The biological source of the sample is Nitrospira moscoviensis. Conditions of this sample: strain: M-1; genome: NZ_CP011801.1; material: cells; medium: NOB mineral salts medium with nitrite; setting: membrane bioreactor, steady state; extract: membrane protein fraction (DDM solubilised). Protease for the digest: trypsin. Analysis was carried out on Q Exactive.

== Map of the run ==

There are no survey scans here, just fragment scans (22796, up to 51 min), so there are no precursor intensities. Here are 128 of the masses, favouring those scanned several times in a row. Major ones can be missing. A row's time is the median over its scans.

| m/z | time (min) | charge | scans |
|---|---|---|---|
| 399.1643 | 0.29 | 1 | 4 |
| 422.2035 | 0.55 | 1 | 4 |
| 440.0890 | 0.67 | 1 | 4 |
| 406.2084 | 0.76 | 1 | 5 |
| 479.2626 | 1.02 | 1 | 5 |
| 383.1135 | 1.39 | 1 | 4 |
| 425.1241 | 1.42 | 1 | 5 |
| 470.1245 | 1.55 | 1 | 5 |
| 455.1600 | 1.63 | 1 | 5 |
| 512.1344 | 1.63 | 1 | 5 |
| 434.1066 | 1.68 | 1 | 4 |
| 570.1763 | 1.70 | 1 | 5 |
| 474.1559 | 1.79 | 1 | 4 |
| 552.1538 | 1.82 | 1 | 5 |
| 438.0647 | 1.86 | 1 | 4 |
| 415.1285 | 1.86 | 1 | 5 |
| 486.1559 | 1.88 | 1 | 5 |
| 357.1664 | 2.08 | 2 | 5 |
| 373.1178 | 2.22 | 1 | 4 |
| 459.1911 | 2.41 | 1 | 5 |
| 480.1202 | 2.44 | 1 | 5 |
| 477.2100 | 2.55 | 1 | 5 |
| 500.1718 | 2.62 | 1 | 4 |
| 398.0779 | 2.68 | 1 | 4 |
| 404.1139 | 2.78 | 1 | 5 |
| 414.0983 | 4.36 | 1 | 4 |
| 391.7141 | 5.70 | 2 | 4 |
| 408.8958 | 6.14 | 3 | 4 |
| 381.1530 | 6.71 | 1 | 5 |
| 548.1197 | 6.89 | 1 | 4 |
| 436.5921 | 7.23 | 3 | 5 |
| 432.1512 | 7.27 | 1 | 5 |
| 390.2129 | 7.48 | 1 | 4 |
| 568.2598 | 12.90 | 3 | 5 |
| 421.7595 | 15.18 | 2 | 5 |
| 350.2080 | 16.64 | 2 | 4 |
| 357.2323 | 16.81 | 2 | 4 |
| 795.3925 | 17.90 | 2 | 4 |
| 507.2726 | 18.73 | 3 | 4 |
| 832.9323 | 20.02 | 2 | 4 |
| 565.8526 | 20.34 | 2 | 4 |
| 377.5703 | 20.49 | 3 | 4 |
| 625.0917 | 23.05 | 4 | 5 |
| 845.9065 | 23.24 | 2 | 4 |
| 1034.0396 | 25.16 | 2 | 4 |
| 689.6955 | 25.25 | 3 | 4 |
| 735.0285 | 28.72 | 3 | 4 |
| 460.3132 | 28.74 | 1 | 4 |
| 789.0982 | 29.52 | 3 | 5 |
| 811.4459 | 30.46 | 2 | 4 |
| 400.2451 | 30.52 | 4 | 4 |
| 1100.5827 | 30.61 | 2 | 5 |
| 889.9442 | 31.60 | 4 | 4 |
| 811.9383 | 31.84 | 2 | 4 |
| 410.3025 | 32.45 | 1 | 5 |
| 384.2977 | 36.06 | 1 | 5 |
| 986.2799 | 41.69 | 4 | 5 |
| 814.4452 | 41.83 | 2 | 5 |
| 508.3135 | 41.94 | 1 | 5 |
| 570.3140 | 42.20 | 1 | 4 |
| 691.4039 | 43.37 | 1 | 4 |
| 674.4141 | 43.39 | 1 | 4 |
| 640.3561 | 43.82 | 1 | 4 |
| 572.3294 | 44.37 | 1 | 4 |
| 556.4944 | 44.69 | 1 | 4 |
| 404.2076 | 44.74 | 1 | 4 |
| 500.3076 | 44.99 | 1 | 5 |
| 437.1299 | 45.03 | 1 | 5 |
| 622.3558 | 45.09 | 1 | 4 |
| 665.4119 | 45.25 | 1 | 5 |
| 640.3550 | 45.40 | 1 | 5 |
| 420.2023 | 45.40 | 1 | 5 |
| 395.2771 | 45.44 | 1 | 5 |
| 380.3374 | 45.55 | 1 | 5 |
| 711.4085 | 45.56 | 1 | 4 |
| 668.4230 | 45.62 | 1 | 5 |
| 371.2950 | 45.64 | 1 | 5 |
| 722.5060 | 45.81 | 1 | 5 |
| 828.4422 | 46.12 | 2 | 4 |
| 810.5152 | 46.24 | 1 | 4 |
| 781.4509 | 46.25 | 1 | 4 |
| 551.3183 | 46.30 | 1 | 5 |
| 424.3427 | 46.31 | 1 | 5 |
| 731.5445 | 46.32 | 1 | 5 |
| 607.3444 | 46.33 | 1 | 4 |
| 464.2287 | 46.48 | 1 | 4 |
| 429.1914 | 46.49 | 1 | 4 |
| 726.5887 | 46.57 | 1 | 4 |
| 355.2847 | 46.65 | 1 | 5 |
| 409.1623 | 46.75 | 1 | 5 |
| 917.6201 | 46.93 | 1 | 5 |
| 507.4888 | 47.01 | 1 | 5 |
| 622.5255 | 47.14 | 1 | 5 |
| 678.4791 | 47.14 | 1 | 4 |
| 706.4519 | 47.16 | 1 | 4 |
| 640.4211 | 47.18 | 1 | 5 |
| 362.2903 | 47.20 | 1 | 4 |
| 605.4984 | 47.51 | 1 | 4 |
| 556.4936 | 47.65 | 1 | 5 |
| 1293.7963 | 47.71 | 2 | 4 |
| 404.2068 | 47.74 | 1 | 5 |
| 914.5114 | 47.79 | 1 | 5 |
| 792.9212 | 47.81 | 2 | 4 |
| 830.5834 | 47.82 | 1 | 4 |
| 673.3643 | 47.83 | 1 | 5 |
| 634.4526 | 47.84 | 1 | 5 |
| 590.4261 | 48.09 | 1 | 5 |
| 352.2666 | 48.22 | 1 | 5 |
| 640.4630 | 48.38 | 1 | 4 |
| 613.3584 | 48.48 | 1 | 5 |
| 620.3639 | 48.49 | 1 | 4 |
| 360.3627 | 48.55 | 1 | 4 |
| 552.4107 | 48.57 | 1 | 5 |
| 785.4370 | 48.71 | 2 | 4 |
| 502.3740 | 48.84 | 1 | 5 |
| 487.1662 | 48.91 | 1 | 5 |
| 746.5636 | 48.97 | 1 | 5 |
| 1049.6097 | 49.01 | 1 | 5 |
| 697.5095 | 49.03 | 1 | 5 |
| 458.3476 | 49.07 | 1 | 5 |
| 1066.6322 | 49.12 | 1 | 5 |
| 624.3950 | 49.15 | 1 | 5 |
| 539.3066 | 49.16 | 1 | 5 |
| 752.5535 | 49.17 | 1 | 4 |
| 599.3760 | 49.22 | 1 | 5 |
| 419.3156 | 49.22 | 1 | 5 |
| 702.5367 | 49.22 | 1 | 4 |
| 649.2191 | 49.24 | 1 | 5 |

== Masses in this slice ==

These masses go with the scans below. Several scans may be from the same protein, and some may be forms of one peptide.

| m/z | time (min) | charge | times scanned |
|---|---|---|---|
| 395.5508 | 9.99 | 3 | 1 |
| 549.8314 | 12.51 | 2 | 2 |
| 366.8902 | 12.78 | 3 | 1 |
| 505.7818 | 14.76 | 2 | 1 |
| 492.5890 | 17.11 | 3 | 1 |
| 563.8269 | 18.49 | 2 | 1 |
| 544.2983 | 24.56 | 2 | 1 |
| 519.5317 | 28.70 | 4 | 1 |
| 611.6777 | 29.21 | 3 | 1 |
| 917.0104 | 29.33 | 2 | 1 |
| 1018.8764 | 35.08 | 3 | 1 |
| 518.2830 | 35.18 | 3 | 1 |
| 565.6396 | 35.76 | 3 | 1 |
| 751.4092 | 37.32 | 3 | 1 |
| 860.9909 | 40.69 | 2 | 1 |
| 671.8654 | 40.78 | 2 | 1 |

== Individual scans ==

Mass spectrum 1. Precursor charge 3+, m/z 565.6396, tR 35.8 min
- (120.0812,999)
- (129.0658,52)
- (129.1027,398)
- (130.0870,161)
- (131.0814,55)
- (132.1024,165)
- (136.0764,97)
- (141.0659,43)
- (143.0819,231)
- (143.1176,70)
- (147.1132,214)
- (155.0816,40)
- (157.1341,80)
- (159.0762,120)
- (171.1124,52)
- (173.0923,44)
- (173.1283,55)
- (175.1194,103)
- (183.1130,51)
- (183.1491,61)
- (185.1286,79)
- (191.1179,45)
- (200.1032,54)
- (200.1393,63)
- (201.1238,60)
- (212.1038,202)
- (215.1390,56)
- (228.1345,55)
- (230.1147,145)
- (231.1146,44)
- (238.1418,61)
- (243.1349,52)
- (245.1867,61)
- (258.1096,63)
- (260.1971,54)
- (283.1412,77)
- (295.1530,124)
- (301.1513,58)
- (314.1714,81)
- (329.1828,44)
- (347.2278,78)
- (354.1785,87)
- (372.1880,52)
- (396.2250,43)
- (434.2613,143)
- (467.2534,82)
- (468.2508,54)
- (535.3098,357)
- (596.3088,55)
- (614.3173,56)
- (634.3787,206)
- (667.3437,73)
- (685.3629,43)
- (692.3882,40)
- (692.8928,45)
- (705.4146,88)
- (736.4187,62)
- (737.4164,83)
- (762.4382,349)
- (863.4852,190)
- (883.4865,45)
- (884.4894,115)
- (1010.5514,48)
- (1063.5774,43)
Top hit: AAGTALEAFTGAVTSSLK
Chance of being right: 99%
Peak annotations:
- 120.0812: F immonium
- 129.1027: y1-18
- 535.3098: y5
- 762.4382: y8
- 143.0819: b2
- 147.1132: y1
- 634.3787: y6
- 212.1038: internal AGT-18
- 863.4852: y9
- 130.0870: y1-17
- 230.1147: internal AGT
- 434.2613: y4
- 159.0762: internal GT
- 705.4146: y7
- 354.1785: b5-18
- 314.1714: internal ALE
- 157.1341: internal AL-28
- 185.1286: internal AL
- 347.2278: y3
- 283.1412: b4-18
- 667.3437: b8-18
- 143.1176: internal AV-28
- 201.1238: internal VT
- 301.1513: b4
- 215.1390: internal LE-28
- 614.3173: b7
- 596.3088: b7-18
- 228.1345: internal GAV
- 173.1283: internal VT-28
- 131.0814: internal GT-28
- 260.1971: y2
- 200.1032: b3
- 171.1124: internal AV
- 129.0658: internal AG
- 243.1349: internal LE
- 372.1880: b5
- 183.1130: internal VT-18
- 1010.5514: y10
- 173.0923: internal TA
- 329.1828: internal TGAV
- 141.0659: internal GT-18
- 1063.5774: y11-18
- 155.0816: internal TA-18

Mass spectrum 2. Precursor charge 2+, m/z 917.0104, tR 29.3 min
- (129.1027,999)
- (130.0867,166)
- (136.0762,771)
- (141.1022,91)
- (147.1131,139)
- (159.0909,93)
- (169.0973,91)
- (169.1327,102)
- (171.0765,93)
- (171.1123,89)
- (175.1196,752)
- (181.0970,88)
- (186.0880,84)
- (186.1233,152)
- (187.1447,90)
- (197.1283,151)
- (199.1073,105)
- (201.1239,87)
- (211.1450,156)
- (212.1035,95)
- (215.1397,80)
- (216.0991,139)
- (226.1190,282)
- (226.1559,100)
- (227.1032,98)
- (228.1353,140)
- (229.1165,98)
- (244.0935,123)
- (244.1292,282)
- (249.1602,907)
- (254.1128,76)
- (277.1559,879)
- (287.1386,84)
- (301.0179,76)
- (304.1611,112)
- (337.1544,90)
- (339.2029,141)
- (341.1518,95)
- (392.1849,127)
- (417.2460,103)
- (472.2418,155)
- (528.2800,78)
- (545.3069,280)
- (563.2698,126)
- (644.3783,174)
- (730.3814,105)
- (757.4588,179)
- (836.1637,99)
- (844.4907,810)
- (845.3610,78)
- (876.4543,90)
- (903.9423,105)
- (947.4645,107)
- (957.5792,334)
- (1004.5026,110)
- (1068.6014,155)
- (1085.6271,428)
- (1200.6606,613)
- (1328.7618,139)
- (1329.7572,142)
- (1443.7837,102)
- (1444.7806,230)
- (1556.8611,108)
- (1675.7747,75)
Top hit: LYLDKDQISLVQLER
Chance of being right: 99%
Peak annotations:
- 249.1602: a2
- 277.1559: b2
- 844.4907: y7
- 136.0762: Y immonium
- 175.1196: y1
- 1200.6606: y10
- 1085.6271: y9
- 957.5792: y8
- 244.1292: internal DK
- 545.3069: y4
- 757.4588: y6
- 644.3783: y5
- 1068.6014: y9-17
- 472.2418: internal LDKD
- 1329.7572: y11 isotope
- 228.1353: internal VQ
- 1328.7618: y11
- 216.0991: internal DQ-28
- 392.1849: internal YLD
- 244.0935: internal DQ
- 304.1611: y2
- 1556.8611: y13
- 730.3814: b6-18
- 417.2460: y3
- 1443.7837: y12
- 876.4543: b7
- 201.1239: internal IS
- 287.1386: y2-17
- 528.2800: y4-17

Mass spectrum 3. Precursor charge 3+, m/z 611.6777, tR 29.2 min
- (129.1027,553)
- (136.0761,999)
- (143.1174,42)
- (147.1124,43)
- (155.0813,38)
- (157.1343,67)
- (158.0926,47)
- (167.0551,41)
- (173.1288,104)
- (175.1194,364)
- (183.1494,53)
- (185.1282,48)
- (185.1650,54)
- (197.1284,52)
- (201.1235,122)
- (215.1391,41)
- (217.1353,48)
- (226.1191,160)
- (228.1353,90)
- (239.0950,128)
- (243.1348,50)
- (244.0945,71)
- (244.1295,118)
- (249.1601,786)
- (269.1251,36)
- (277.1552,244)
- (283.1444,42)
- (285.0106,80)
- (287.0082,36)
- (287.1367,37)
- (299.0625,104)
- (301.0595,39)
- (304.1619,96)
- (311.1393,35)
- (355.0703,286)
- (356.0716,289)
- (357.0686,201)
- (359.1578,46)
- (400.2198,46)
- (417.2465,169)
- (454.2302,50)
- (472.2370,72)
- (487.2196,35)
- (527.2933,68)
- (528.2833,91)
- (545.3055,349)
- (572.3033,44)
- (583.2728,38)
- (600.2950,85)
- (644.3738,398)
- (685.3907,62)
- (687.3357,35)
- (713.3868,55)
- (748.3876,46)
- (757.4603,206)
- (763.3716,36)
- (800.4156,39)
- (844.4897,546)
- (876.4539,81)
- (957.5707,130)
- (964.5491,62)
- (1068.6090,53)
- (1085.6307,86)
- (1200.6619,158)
The same neutral mass as scan 2, at another charge and at about the same time. Shared peaks include scan 2's y3, y4, y5, y6, y7, y8, y9 and y10.
Top hit: LYLDKDQISLVQLER
Chance of being right: 99%
Peak annotations:
- 136.0761: Y immonium
- 249.1601: a2
- 844.4897: y7
- 644.3738: y5
- 175.1194: y1
- 545.3055: y4
- 277.1552: b2
- 757.4603: y6
- 417.2465: y3
- 1200.6619: y10
- 957.5707: y8
- 201.1235: internal IS
- 244.1295: internal DK
- 173.1288: internal IS-28
- 304.1619: y2
- 528.2833: y4-17
- 228.1353: internal VQ
- 1085.6307: y9
- 876.4539: b7
- 244.0945: internal DQ
- 527.2933: y4-18
- 713.3868: y12-18^2
- 1068.6090: y9-17
- 243.1348: internal LE
- 158.0926: y1-17
- 359.1578: internal DKD
- 400.2198: y3-17
- 748.3876: b6
- 215.1391: internal LE-28
- 287.1367: y2-17

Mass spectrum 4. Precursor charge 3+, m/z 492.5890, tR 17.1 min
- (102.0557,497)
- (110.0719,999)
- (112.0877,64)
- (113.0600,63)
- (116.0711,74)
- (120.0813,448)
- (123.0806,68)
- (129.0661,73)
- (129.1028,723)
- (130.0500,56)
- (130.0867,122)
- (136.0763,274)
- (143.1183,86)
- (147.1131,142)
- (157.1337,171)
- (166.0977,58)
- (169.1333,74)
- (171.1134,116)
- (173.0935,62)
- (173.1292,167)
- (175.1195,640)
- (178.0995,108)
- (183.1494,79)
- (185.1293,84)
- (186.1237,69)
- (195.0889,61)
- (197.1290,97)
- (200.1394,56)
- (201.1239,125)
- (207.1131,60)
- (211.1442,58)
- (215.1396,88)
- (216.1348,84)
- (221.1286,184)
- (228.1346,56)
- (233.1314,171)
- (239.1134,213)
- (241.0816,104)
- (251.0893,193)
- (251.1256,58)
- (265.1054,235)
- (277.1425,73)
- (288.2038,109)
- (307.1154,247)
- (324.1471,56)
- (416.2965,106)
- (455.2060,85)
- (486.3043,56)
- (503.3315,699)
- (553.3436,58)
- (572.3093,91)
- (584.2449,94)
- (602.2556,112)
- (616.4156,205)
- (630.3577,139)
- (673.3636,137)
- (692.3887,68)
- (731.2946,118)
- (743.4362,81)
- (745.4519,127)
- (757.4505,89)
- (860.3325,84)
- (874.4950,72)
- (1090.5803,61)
Top hit: HTFSEEEISKLR
Chance of being right: 99%
Peak annotations:
- 110.0719: H immonium
- 503.3315: y4
- 175.1195: y1
- 102.0557: E immonium
- 120.0813: F immonium
- 239.1134: b2
- 616.4156: y5
- 173.1292: internal IS-28
- 745.4519: y6
- 201.1239: internal IS
- 731.2946: b6
- 602.2556: b5
- 288.2038: y2
- 416.2965: y3
- 584.2449: b5-18
- 455.2060: b4-18
- 216.1348: internal SK
- 860.3325: b7
- 874.4950: y7
- 112.0877: R-17 immonium
- 1090.5803: y9
- 486.3043: y4-17
- 200.1394: y3-17^2

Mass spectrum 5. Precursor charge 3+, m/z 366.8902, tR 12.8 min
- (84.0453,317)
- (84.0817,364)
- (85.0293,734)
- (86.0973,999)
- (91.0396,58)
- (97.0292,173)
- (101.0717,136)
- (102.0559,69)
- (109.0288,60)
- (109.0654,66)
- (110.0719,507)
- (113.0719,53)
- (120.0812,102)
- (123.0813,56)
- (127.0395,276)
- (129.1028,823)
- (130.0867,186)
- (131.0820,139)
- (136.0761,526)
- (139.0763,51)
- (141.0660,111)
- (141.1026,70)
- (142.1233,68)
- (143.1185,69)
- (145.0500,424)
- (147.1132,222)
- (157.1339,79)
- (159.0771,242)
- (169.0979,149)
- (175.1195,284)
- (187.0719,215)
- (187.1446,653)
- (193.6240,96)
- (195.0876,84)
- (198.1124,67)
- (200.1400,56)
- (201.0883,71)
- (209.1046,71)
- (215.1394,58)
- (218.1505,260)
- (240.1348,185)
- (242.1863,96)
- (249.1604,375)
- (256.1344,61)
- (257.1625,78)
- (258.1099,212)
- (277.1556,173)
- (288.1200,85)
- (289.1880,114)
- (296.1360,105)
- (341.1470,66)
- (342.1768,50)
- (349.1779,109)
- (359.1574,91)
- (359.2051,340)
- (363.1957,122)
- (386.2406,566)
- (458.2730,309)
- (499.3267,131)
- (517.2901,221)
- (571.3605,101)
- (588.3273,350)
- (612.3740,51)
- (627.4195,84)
Top hit: TGEALKIPAAK
Chance of being right: 99%
Peak annotations:
- 86.0973: L/I immonium
- 129.1028: y1-18
- 386.2406: y4
- 84.0817: K-17 immonium
- 84.0453: E-18 immonium
- 218.1505: y2
- 159.0771: b2
- 147.1132: y1
- 258.1099: internal GEA
- 130.0867: y1-17
- 240.1348: internal PAA
- 131.0820: a2
- 499.3267: y5
- 289.1880: y3
- 141.0660: b2-18
- 193.6240: y4^2
- 359.1574: b4
- 288.1200: b3
- 627.4195: y6
- 102.0559: E immonium
- 341.1470: b4-18
- 200.1400: y2-18

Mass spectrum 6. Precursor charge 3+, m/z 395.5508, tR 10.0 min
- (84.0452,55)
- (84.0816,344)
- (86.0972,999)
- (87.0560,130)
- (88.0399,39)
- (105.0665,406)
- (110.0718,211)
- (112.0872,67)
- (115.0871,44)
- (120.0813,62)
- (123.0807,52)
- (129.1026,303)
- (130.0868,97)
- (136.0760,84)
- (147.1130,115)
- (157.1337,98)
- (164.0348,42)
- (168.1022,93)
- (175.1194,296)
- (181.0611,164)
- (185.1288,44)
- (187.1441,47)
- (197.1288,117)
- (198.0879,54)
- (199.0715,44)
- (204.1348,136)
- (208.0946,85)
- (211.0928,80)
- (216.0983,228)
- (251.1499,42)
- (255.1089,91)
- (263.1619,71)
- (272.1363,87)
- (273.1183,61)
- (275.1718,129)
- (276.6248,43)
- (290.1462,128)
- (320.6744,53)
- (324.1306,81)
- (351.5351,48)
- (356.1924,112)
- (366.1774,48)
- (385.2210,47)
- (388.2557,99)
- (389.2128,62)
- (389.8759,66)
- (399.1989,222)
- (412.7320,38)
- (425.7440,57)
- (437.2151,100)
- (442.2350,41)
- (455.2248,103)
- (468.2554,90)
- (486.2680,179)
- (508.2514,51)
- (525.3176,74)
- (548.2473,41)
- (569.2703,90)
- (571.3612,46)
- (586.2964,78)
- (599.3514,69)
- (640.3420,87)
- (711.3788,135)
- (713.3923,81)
Top hit: LTRGPGDVVDR
Chance of being right: 50%
Peak annotations:
- 86.0972: L/I immonium
- 175.1194: y1
- 399.1989: y8-17^2
- 290.1462: y2
- 197.1288: b2-18
- 272.1363: y2-18
- 525.3176: b5
- 263.1619: b5^2
- 112.0872: R-17 immonium
- 389.8759: p-17^3
- 389.2128: y3
- 273.1183: y2-17
- 187.1441: a2
- 88.0399: D immonium

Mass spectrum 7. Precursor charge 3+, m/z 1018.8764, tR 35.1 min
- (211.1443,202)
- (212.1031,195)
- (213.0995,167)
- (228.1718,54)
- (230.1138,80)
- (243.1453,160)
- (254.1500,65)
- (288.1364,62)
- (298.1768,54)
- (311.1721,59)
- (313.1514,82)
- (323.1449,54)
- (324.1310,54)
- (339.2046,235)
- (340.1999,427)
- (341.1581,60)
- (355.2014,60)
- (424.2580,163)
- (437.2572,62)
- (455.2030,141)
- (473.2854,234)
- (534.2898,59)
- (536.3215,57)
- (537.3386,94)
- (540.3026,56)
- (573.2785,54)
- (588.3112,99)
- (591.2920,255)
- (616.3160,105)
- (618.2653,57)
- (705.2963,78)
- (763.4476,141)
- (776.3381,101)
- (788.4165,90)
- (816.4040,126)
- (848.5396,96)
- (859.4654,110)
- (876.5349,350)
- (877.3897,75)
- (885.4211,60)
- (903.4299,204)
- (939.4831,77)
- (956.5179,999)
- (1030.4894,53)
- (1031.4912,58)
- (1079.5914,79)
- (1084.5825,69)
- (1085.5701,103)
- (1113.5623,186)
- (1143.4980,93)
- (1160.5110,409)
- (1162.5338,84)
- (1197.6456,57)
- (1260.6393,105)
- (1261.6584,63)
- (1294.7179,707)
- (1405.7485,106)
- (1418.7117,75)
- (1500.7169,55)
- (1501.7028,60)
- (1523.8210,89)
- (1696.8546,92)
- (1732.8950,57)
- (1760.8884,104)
Top hit: ARDFTPGASPLFGTLTQPLQPATVDIQGR
Chance of being right: 99%
Peak annotations:
- 956.5179: y9
- 1294.7179: y12
- 591.2920: b5
- 339.2046: internal QPL
- 473.2854: y4
- 903.4299: b9
- 211.1443: internal PL
- 212.1031: internal TQ-18
- 1113.5623: b11
- 816.4040: b8
- 859.4654: y8
- 1405.7485: y13-17
- 1260.6393: b12
- 1760.8884: b17
- 1085.5701: a11
- 588.3112: y5
- 788.4165: y7
- 1523.8210: y14
- 313.1514: internal PGAS
- 230.1138: internal TQ
- 939.4831: y9-17
- 1418.7117: b14
- 1084.5825: y10
- 885.4211: b9-18
- 1732.8950: a17
- 1197.6456: y11
- 298.1768: internal SPL
- 573.2785: b5-18

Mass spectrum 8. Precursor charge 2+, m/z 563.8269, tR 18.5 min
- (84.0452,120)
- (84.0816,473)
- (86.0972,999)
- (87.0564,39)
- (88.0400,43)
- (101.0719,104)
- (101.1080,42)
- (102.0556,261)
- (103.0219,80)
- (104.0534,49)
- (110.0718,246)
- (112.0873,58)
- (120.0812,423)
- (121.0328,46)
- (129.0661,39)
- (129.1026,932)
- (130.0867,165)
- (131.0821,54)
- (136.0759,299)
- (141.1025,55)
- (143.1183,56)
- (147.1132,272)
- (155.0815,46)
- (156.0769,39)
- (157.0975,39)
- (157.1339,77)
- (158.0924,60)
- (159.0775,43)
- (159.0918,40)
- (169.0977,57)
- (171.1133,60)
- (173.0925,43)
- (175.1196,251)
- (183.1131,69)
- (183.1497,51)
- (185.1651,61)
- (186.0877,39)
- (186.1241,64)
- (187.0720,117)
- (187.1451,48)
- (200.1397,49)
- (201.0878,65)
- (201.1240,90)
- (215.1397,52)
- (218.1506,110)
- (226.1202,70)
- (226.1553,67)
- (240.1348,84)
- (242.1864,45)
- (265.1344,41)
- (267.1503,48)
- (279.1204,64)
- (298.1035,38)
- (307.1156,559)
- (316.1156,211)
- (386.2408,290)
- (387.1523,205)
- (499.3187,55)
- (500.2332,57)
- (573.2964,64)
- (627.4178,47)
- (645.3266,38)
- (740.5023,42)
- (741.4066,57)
Against scan 5, the neutral mass is about 27.99 Da heavier. The peaks in common include scan 5's y1, y2, y4, y5 and y6. Shifted by that mass: scan 5's b2 to 187.0720, b3 to 316.1156, b4 to 387.1523.
Top hit: (fo)-TGEALKIPAAK
Chance of being right: 85%
Peak annotations:
- 86.0972: L/I immonium
- 129.1026: y1-18
- 84.0816: K-17 immonium
- 386.2408: y4
- 147.1132: y1
- 102.0556: a1
- 316.1156: b3
- 387.1523: b4
- 130.0867: y1-17
- 84.0452: E-18 immonium
- 187.0720: b2
- 218.1506: y2
- 201.1240: y2-17
- 240.1348: internal PAA
- 741.4066: b7
- 500.2332: b5
- 499.3187: y5
- 200.1397: y2-18
- 627.4178: y6
- 159.0775: a2
- 101.1080: K immonium
- 740.5023: y7
- 298.1035: b3-18

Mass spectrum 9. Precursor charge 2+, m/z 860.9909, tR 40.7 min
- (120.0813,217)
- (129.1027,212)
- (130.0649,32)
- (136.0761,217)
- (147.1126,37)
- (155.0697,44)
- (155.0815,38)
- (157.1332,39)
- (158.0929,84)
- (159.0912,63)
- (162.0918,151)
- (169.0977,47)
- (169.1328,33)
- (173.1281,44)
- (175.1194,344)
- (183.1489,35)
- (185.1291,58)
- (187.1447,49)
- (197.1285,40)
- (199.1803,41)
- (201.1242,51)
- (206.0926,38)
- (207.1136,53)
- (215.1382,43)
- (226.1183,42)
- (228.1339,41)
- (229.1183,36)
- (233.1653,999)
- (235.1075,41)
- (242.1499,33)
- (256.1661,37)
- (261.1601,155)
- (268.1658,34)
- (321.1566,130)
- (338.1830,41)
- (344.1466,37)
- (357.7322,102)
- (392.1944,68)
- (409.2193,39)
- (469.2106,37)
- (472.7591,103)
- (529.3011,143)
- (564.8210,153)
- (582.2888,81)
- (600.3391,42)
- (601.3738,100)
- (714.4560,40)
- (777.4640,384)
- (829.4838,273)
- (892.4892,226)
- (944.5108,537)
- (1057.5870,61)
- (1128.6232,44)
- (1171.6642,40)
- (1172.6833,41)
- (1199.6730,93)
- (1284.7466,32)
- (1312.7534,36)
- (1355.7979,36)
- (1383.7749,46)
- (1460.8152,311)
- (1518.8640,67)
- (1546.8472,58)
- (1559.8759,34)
Top hit: LTRTLEDRITALYR
Chance of being right: 50%
Peak annotations:
- 175.1194: y1
- 136.0761: Y immonium
- 321.1566: y2-17
- 1199.6730: b10
- 158.0929: y1-17
- 1518.8640: a13
- 1546.8472: b13
- 187.1447: a2
- 1383.7749: b12
- 215.1382: b2
- 600.3391: b10^2
- 338.1830: y2
- 197.1285: b2-18
- 1355.7979: a12

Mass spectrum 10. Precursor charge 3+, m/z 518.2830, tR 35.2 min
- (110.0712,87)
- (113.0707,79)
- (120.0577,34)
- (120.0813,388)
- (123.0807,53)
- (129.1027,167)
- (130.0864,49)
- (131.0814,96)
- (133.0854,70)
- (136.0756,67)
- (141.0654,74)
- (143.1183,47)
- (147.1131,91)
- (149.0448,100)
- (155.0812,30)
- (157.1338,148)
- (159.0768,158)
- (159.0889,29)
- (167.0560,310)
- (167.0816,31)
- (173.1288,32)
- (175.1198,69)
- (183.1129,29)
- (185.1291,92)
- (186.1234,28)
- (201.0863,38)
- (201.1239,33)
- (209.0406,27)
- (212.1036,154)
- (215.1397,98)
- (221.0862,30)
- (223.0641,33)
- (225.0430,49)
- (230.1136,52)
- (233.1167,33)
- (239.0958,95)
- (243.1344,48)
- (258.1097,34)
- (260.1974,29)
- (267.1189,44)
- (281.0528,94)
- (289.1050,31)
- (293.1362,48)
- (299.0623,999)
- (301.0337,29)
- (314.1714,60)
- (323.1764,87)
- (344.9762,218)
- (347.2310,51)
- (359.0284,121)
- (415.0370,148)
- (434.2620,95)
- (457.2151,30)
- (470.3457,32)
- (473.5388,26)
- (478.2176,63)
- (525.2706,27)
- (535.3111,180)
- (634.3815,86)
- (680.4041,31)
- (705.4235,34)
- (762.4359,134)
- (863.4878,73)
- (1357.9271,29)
Against scan 1, the neutral mass is about 142.07 Da lighter. Recurring here: that scan's y2, y3, y4, y5, y6, y7, y8 and y9. Shifted by that mass: scan 1's b4 to 159.0768 (b2 here), b5 to 230.1136 (b3 here).
Top hit: GTALEAFTGAVTSSLK
Chance of being right: 99%
Peak annotations:
- 120.0813: F immonium
- 535.3111: y5
- 129.1027: y1-18
- 159.0768: b2
- 212.1036: b3-18
- 762.4359: y8
- 131.0814: a2
- 434.2620: y4
- 147.1131: y1
- 634.3815: y6
- 141.0654: b2-18
- 863.4878: y9
- 314.1714: internal ALE
- 230.1136: b3
- 347.2310: y3
- 130.0864: y1-17
- 705.4235: y7
- 260.1974: y2
- 525.2706: b6-18

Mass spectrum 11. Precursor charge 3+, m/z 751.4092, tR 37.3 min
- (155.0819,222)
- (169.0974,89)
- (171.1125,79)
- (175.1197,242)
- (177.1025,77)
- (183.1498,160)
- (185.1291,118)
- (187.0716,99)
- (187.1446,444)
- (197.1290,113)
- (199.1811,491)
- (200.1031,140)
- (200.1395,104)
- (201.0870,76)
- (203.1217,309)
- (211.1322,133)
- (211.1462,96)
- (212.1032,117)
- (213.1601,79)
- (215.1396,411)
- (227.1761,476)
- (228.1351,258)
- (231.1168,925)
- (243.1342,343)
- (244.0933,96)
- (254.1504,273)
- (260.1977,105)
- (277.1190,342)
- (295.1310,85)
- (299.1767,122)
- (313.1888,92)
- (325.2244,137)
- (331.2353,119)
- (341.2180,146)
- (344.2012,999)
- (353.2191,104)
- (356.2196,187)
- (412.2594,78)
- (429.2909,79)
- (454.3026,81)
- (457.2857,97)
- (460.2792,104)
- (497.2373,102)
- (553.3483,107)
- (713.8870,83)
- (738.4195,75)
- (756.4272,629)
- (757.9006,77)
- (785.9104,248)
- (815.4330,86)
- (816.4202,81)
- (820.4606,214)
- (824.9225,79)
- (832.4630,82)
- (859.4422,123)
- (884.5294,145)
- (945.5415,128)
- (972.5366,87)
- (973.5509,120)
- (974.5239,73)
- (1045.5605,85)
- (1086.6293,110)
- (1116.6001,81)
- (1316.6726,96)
Top hit: SGDPGVVPLIEAATKDELNAVR picked at isotope +1
Chance of being right: 75%
Peak annotations:
- 175.1197: y1
- 820.4606: y15^2
- 1316.6726: y12
- 1045.5605: y9
- 816.4202: y7
- 1116.6001: y10

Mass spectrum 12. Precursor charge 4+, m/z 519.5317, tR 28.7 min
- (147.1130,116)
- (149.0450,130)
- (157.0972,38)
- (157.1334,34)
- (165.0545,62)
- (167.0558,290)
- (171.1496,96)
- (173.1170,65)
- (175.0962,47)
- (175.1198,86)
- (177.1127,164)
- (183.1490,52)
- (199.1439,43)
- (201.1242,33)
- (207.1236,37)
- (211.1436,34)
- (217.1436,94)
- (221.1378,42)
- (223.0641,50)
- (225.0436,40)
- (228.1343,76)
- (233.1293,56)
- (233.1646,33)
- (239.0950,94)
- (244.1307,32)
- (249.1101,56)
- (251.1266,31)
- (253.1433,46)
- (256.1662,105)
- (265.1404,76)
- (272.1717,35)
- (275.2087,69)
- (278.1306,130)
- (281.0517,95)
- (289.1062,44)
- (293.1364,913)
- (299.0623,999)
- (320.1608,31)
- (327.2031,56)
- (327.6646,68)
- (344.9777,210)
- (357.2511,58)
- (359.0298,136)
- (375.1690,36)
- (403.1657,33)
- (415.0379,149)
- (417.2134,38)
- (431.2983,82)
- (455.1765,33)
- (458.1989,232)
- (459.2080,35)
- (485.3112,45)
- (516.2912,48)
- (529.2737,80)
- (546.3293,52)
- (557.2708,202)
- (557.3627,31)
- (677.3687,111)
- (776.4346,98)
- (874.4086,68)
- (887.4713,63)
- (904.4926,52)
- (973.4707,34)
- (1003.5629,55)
Top hit: ADRDVPYGVVVQVMDGVKK
Chance of being right: 99%
Peak annotations:
- 458.1989: b4
- 557.2708: b5
- 147.1130: y1
- 677.3687: y6
- 256.1662: internal GVV
- 776.4346: y7
- 431.2983: y4
- 529.2737: a5
- 275.2087: y2
- 327.6646: b6^2
- 874.4086: b8
- 887.4713: y8-17
- 357.2511: y3-17
- 327.2031: internal VVQ
- 1003.5629: y9
- 904.4926: y8
- 546.3293: y5
- 417.2134: internal VPYG
- 973.4707: b9
- 403.1657: internal VMDG
- 320.1608: internal YGV

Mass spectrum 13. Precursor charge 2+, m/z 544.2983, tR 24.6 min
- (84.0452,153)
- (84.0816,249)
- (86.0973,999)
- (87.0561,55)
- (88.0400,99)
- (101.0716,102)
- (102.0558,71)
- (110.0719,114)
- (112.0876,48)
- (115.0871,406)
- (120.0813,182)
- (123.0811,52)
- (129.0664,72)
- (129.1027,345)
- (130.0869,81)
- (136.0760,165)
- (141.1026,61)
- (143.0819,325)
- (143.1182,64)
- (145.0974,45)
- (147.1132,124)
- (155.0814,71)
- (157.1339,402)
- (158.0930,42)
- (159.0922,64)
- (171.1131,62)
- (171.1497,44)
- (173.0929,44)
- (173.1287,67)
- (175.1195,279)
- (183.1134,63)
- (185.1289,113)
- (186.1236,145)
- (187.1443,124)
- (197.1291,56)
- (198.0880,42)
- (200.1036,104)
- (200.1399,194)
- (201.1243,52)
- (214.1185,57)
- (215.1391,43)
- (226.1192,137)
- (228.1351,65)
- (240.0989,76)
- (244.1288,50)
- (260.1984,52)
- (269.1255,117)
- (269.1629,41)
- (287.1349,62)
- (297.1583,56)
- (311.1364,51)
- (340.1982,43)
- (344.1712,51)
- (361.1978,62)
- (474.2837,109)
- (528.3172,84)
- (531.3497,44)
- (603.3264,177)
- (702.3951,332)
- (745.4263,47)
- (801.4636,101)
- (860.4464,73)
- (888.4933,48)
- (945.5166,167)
Top hit: AAGSVVELWR
Chance of being right: 99%
Peak annotations:
- 86.0973: L/I immonium
- 115.0871: a2
- 702.3951: y5
- 143.0819: b2
- 175.1195: y1
- 603.3264: y4
- 945.5166: y8
- 84.0452: E-18 immonium
- 226.1192: internal GSV-18
- 269.1255: b4-18
- 474.2837: y3
- 200.1036: b3
- 101.0716: internal AG-28
- 801.4636: y6
- 129.0664: internal AG
- 102.0558: E immonium
- 159.0922: W immonium
- 361.1978: y2
- 287.1349: b4
- 344.1712: y2-17
- 244.1288: internal GSV
- 112.0876: R-17 immonium
- 888.4933: y7
- 158.0930: y1-17

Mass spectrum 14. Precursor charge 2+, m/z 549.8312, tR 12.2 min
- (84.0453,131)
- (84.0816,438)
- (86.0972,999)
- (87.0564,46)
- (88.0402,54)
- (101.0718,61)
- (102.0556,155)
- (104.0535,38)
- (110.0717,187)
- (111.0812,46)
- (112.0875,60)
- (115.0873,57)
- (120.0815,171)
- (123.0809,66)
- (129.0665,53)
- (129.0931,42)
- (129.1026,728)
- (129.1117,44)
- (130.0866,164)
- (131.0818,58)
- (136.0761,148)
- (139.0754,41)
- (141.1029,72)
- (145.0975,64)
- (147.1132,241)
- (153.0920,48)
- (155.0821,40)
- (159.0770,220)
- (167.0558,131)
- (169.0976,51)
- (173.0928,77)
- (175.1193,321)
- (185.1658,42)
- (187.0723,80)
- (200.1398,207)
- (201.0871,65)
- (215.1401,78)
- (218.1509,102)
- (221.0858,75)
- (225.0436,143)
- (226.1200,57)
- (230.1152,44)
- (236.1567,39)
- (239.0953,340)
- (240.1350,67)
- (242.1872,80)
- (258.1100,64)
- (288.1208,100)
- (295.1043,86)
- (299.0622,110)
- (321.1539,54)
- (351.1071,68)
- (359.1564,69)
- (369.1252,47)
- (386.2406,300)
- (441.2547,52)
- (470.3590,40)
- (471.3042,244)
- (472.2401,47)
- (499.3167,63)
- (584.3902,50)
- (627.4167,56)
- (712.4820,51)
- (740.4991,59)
Same neutral mass as scan 5, in a different charge state. Shared peaks include scan 5's b2, b3, b4, y1, y2, y4, y5 and y6.
Top hit: TGEALKIPAAK
Chance of being right: 99%
Peak annotations:
- 86.0972: L/I immonium
- 129.1026: y1-18
- 84.0816: K-17 immonium
- 386.2406: y4
- 147.1132: y1
- 159.0770: b2
- 200.1398: y2-18
- 130.0866: y1-17
- 102.0556: E immonium
- 84.0453: E-18 immonium
- 218.1509: y2
- 288.1208: b3
- 359.1564: b4
- 240.1350: internal PAA
- 258.1100: internal GEA
- 499.3167: y5
- 740.4991: y7
- 131.0818: a2
- 627.4167: y6
- 441.2547: b9^2
- 472.2401: b5

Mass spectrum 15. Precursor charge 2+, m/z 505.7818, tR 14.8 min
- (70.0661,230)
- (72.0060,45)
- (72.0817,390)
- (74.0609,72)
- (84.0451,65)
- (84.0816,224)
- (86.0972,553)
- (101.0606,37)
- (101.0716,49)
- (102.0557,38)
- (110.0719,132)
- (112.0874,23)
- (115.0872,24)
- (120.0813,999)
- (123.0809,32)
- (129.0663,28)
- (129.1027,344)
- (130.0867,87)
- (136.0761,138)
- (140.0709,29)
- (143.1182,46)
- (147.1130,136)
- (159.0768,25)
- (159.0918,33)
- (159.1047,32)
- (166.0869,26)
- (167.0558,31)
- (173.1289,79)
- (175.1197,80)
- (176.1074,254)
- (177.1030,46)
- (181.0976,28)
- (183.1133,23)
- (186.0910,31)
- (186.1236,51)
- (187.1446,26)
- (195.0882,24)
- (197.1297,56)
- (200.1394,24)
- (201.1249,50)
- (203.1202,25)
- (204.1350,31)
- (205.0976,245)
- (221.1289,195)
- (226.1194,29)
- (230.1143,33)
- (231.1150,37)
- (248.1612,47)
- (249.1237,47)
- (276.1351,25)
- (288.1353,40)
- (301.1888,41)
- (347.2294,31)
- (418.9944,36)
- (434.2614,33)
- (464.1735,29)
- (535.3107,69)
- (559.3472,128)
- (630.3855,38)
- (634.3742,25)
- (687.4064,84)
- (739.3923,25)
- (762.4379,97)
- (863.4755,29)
Relative to scan 10, the neutral mass is about 542.28 Da lighter. The peaks in common include that scan's y1, y3, y4, y5, y6 and y8.
Top hit: FTGAVTSSLK
Chance of being right: 95%
Peak annotations:
- 120.0813: F immonium
- 86.0972: L/I immonium
- 72.0817: V immonium
- 129.1027: y1-18
- 84.0816: K-17 immonium
- 221.1289: a2
- 147.1130: y1
- 762.4379: y8
- 130.0867: y1-17
- 687.4064: y7-18
- 173.1289: internal VT-28
- 74.0609: T immonium
- 535.3107: y5
- 201.1249: internal VT
- 101.0716: internal GA-28
- 249.1237: b2
- 288.1353: b3-18
- 231.1150: b2-18
- 434.2614: y4
- 230.1143: internal TGA
- 347.2294: y3
- 129.0663: internal GA
- 159.0768: internal TG
- 634.3742: y6
- 183.1133: internal VT-18

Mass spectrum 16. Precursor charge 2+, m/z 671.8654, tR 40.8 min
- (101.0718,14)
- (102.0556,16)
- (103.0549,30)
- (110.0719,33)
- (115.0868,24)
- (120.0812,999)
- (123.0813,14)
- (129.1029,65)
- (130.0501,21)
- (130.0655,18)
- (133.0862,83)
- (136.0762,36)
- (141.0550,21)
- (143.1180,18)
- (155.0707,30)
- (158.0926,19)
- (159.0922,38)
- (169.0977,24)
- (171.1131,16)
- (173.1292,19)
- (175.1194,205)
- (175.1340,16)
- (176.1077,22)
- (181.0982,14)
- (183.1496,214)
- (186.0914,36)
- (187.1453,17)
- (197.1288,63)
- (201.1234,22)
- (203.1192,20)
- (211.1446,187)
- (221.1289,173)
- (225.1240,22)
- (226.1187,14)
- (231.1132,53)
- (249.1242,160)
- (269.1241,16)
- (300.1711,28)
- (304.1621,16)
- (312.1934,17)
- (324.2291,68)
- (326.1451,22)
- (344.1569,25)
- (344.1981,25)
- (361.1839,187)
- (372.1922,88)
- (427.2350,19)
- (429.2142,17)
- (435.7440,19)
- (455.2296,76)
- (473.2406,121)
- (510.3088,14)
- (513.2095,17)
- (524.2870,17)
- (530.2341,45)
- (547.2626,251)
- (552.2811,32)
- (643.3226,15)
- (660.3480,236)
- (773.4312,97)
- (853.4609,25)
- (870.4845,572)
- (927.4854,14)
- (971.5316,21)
Top hit: (pyro)-QLFTPLLWGER
Chance of being right: 99%
Peak annotations:
- 120.0812: F immonium
- 870.4845: y7
- 547.2626: y4
- 660.3480: y5
- 183.1496: internal PL-28
- 175.1194: y1
- 211.1446: internal PL
- 361.1839: y3
- 221.1289: internal FT-28
- 249.1242: internal FT
- 473.2406: b4
- 773.4312: y6
- 372.1922: b3
- 455.2296: b4-18
- 324.2291: internal PLL
- 197.1288: a2
- 231.1132: internal FT-18
- 530.2341: y4-17
- 159.0922: W immonium
- 552.2811: b5-18
- 300.1711: internal LW
- 853.4609: y7-17
- 344.1981: a3
- 344.1569: y3-17
- 225.1240: b2
- 971.5316: y8
- 158.0926: y1-17
- 435.7440: y7^2
- 427.2350: y7-17^2
- 312.1934: internal TPL
- 102.0556: E immonium
- 304.1621: y2
- 643.3226: y5-17
- 101.0718: Q immonium
- 510.3088: internal PLLW

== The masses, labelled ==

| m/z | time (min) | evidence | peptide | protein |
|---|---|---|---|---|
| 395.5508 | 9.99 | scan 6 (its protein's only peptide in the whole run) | LTRGPGDVVDR (only a guess) | nuoL, if the peptide is right (rests on one peptide) |
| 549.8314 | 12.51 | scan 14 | TGEALKIPAAK | hupB |
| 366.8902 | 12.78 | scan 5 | TGEALKIPAAK | hupB |
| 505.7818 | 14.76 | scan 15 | FTGAVTSSLK | hupB |
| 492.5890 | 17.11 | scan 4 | HTFSEEEISKLR | DUF4136 domain-containing protein (A0A0K2G8P2) |
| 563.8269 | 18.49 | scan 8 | (fo)-TGEALKIPAAK | hupB |
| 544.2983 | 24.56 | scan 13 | AAGSVVELWR | DUF4136 domain-containing protein (A0A0K2G8P2) |
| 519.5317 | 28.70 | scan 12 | ADRDVPYGVVVQVMDGVKK | exbD |
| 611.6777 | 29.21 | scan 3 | LYLDKDQISLVQLER | exbD |
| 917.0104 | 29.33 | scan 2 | LYLDKDQISLVQLER | exbD |
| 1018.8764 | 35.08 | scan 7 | ARDFTPGASPLFGTLTQPLQPATVDIQGR | LPS-assembly protein LptD (A0A0K2GA99) |
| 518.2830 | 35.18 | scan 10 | GTALEAFTGAVTSSLK | hupB |
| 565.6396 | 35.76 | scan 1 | AAGTALEAFTGAVTSSLK | hupB |
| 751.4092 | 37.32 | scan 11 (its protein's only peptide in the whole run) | SGDPGVVPLIEAATKDELNAVR picked at isotope +1 (uncertain) | HEAT repeat domain-containing protein (A0A0K2GGG0), if the peptide is right (rests on one peptide) |
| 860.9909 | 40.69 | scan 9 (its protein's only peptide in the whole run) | LTRTLEDRITALYR (uncertain) | bkdAA, if the peptide is right (rests on one peptide) |
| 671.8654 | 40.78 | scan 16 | (pyro)-QLFTPLLWGER | LPS-assembly protein LptD (A0A0K2GA99) |

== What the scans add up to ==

- Scans 1, 5, 8, 10, 14 and 15: 4 peptides of HU, DNA-binding transcriptional regulator, beta subunit (hupB, A0A0K2G735). These scans cover residues 20-37 and 65-75 of its 90 residues.
- Scans 2, 3 and 12: 2 peptides of Biopolymer transport protein ExbD (exbD, A0A0K2GGM3). These scans cover residues 69-83 and 101-119 of its 147 residues.
- Scans 4 and 13: 2 peptides of DUF4136 domain-containing protein (NITMOv2_0893, A0A0K2G8P2). These scans cover residues 152-161 and 198-209 of its 212 residues.
- Scans 7 and 16: 2 peptides of LPS-assembly protein LptD (NITMOv2_1443, A0A0K2GA99). These scans cover residues 559-587 and 781-791 of its 813 residues.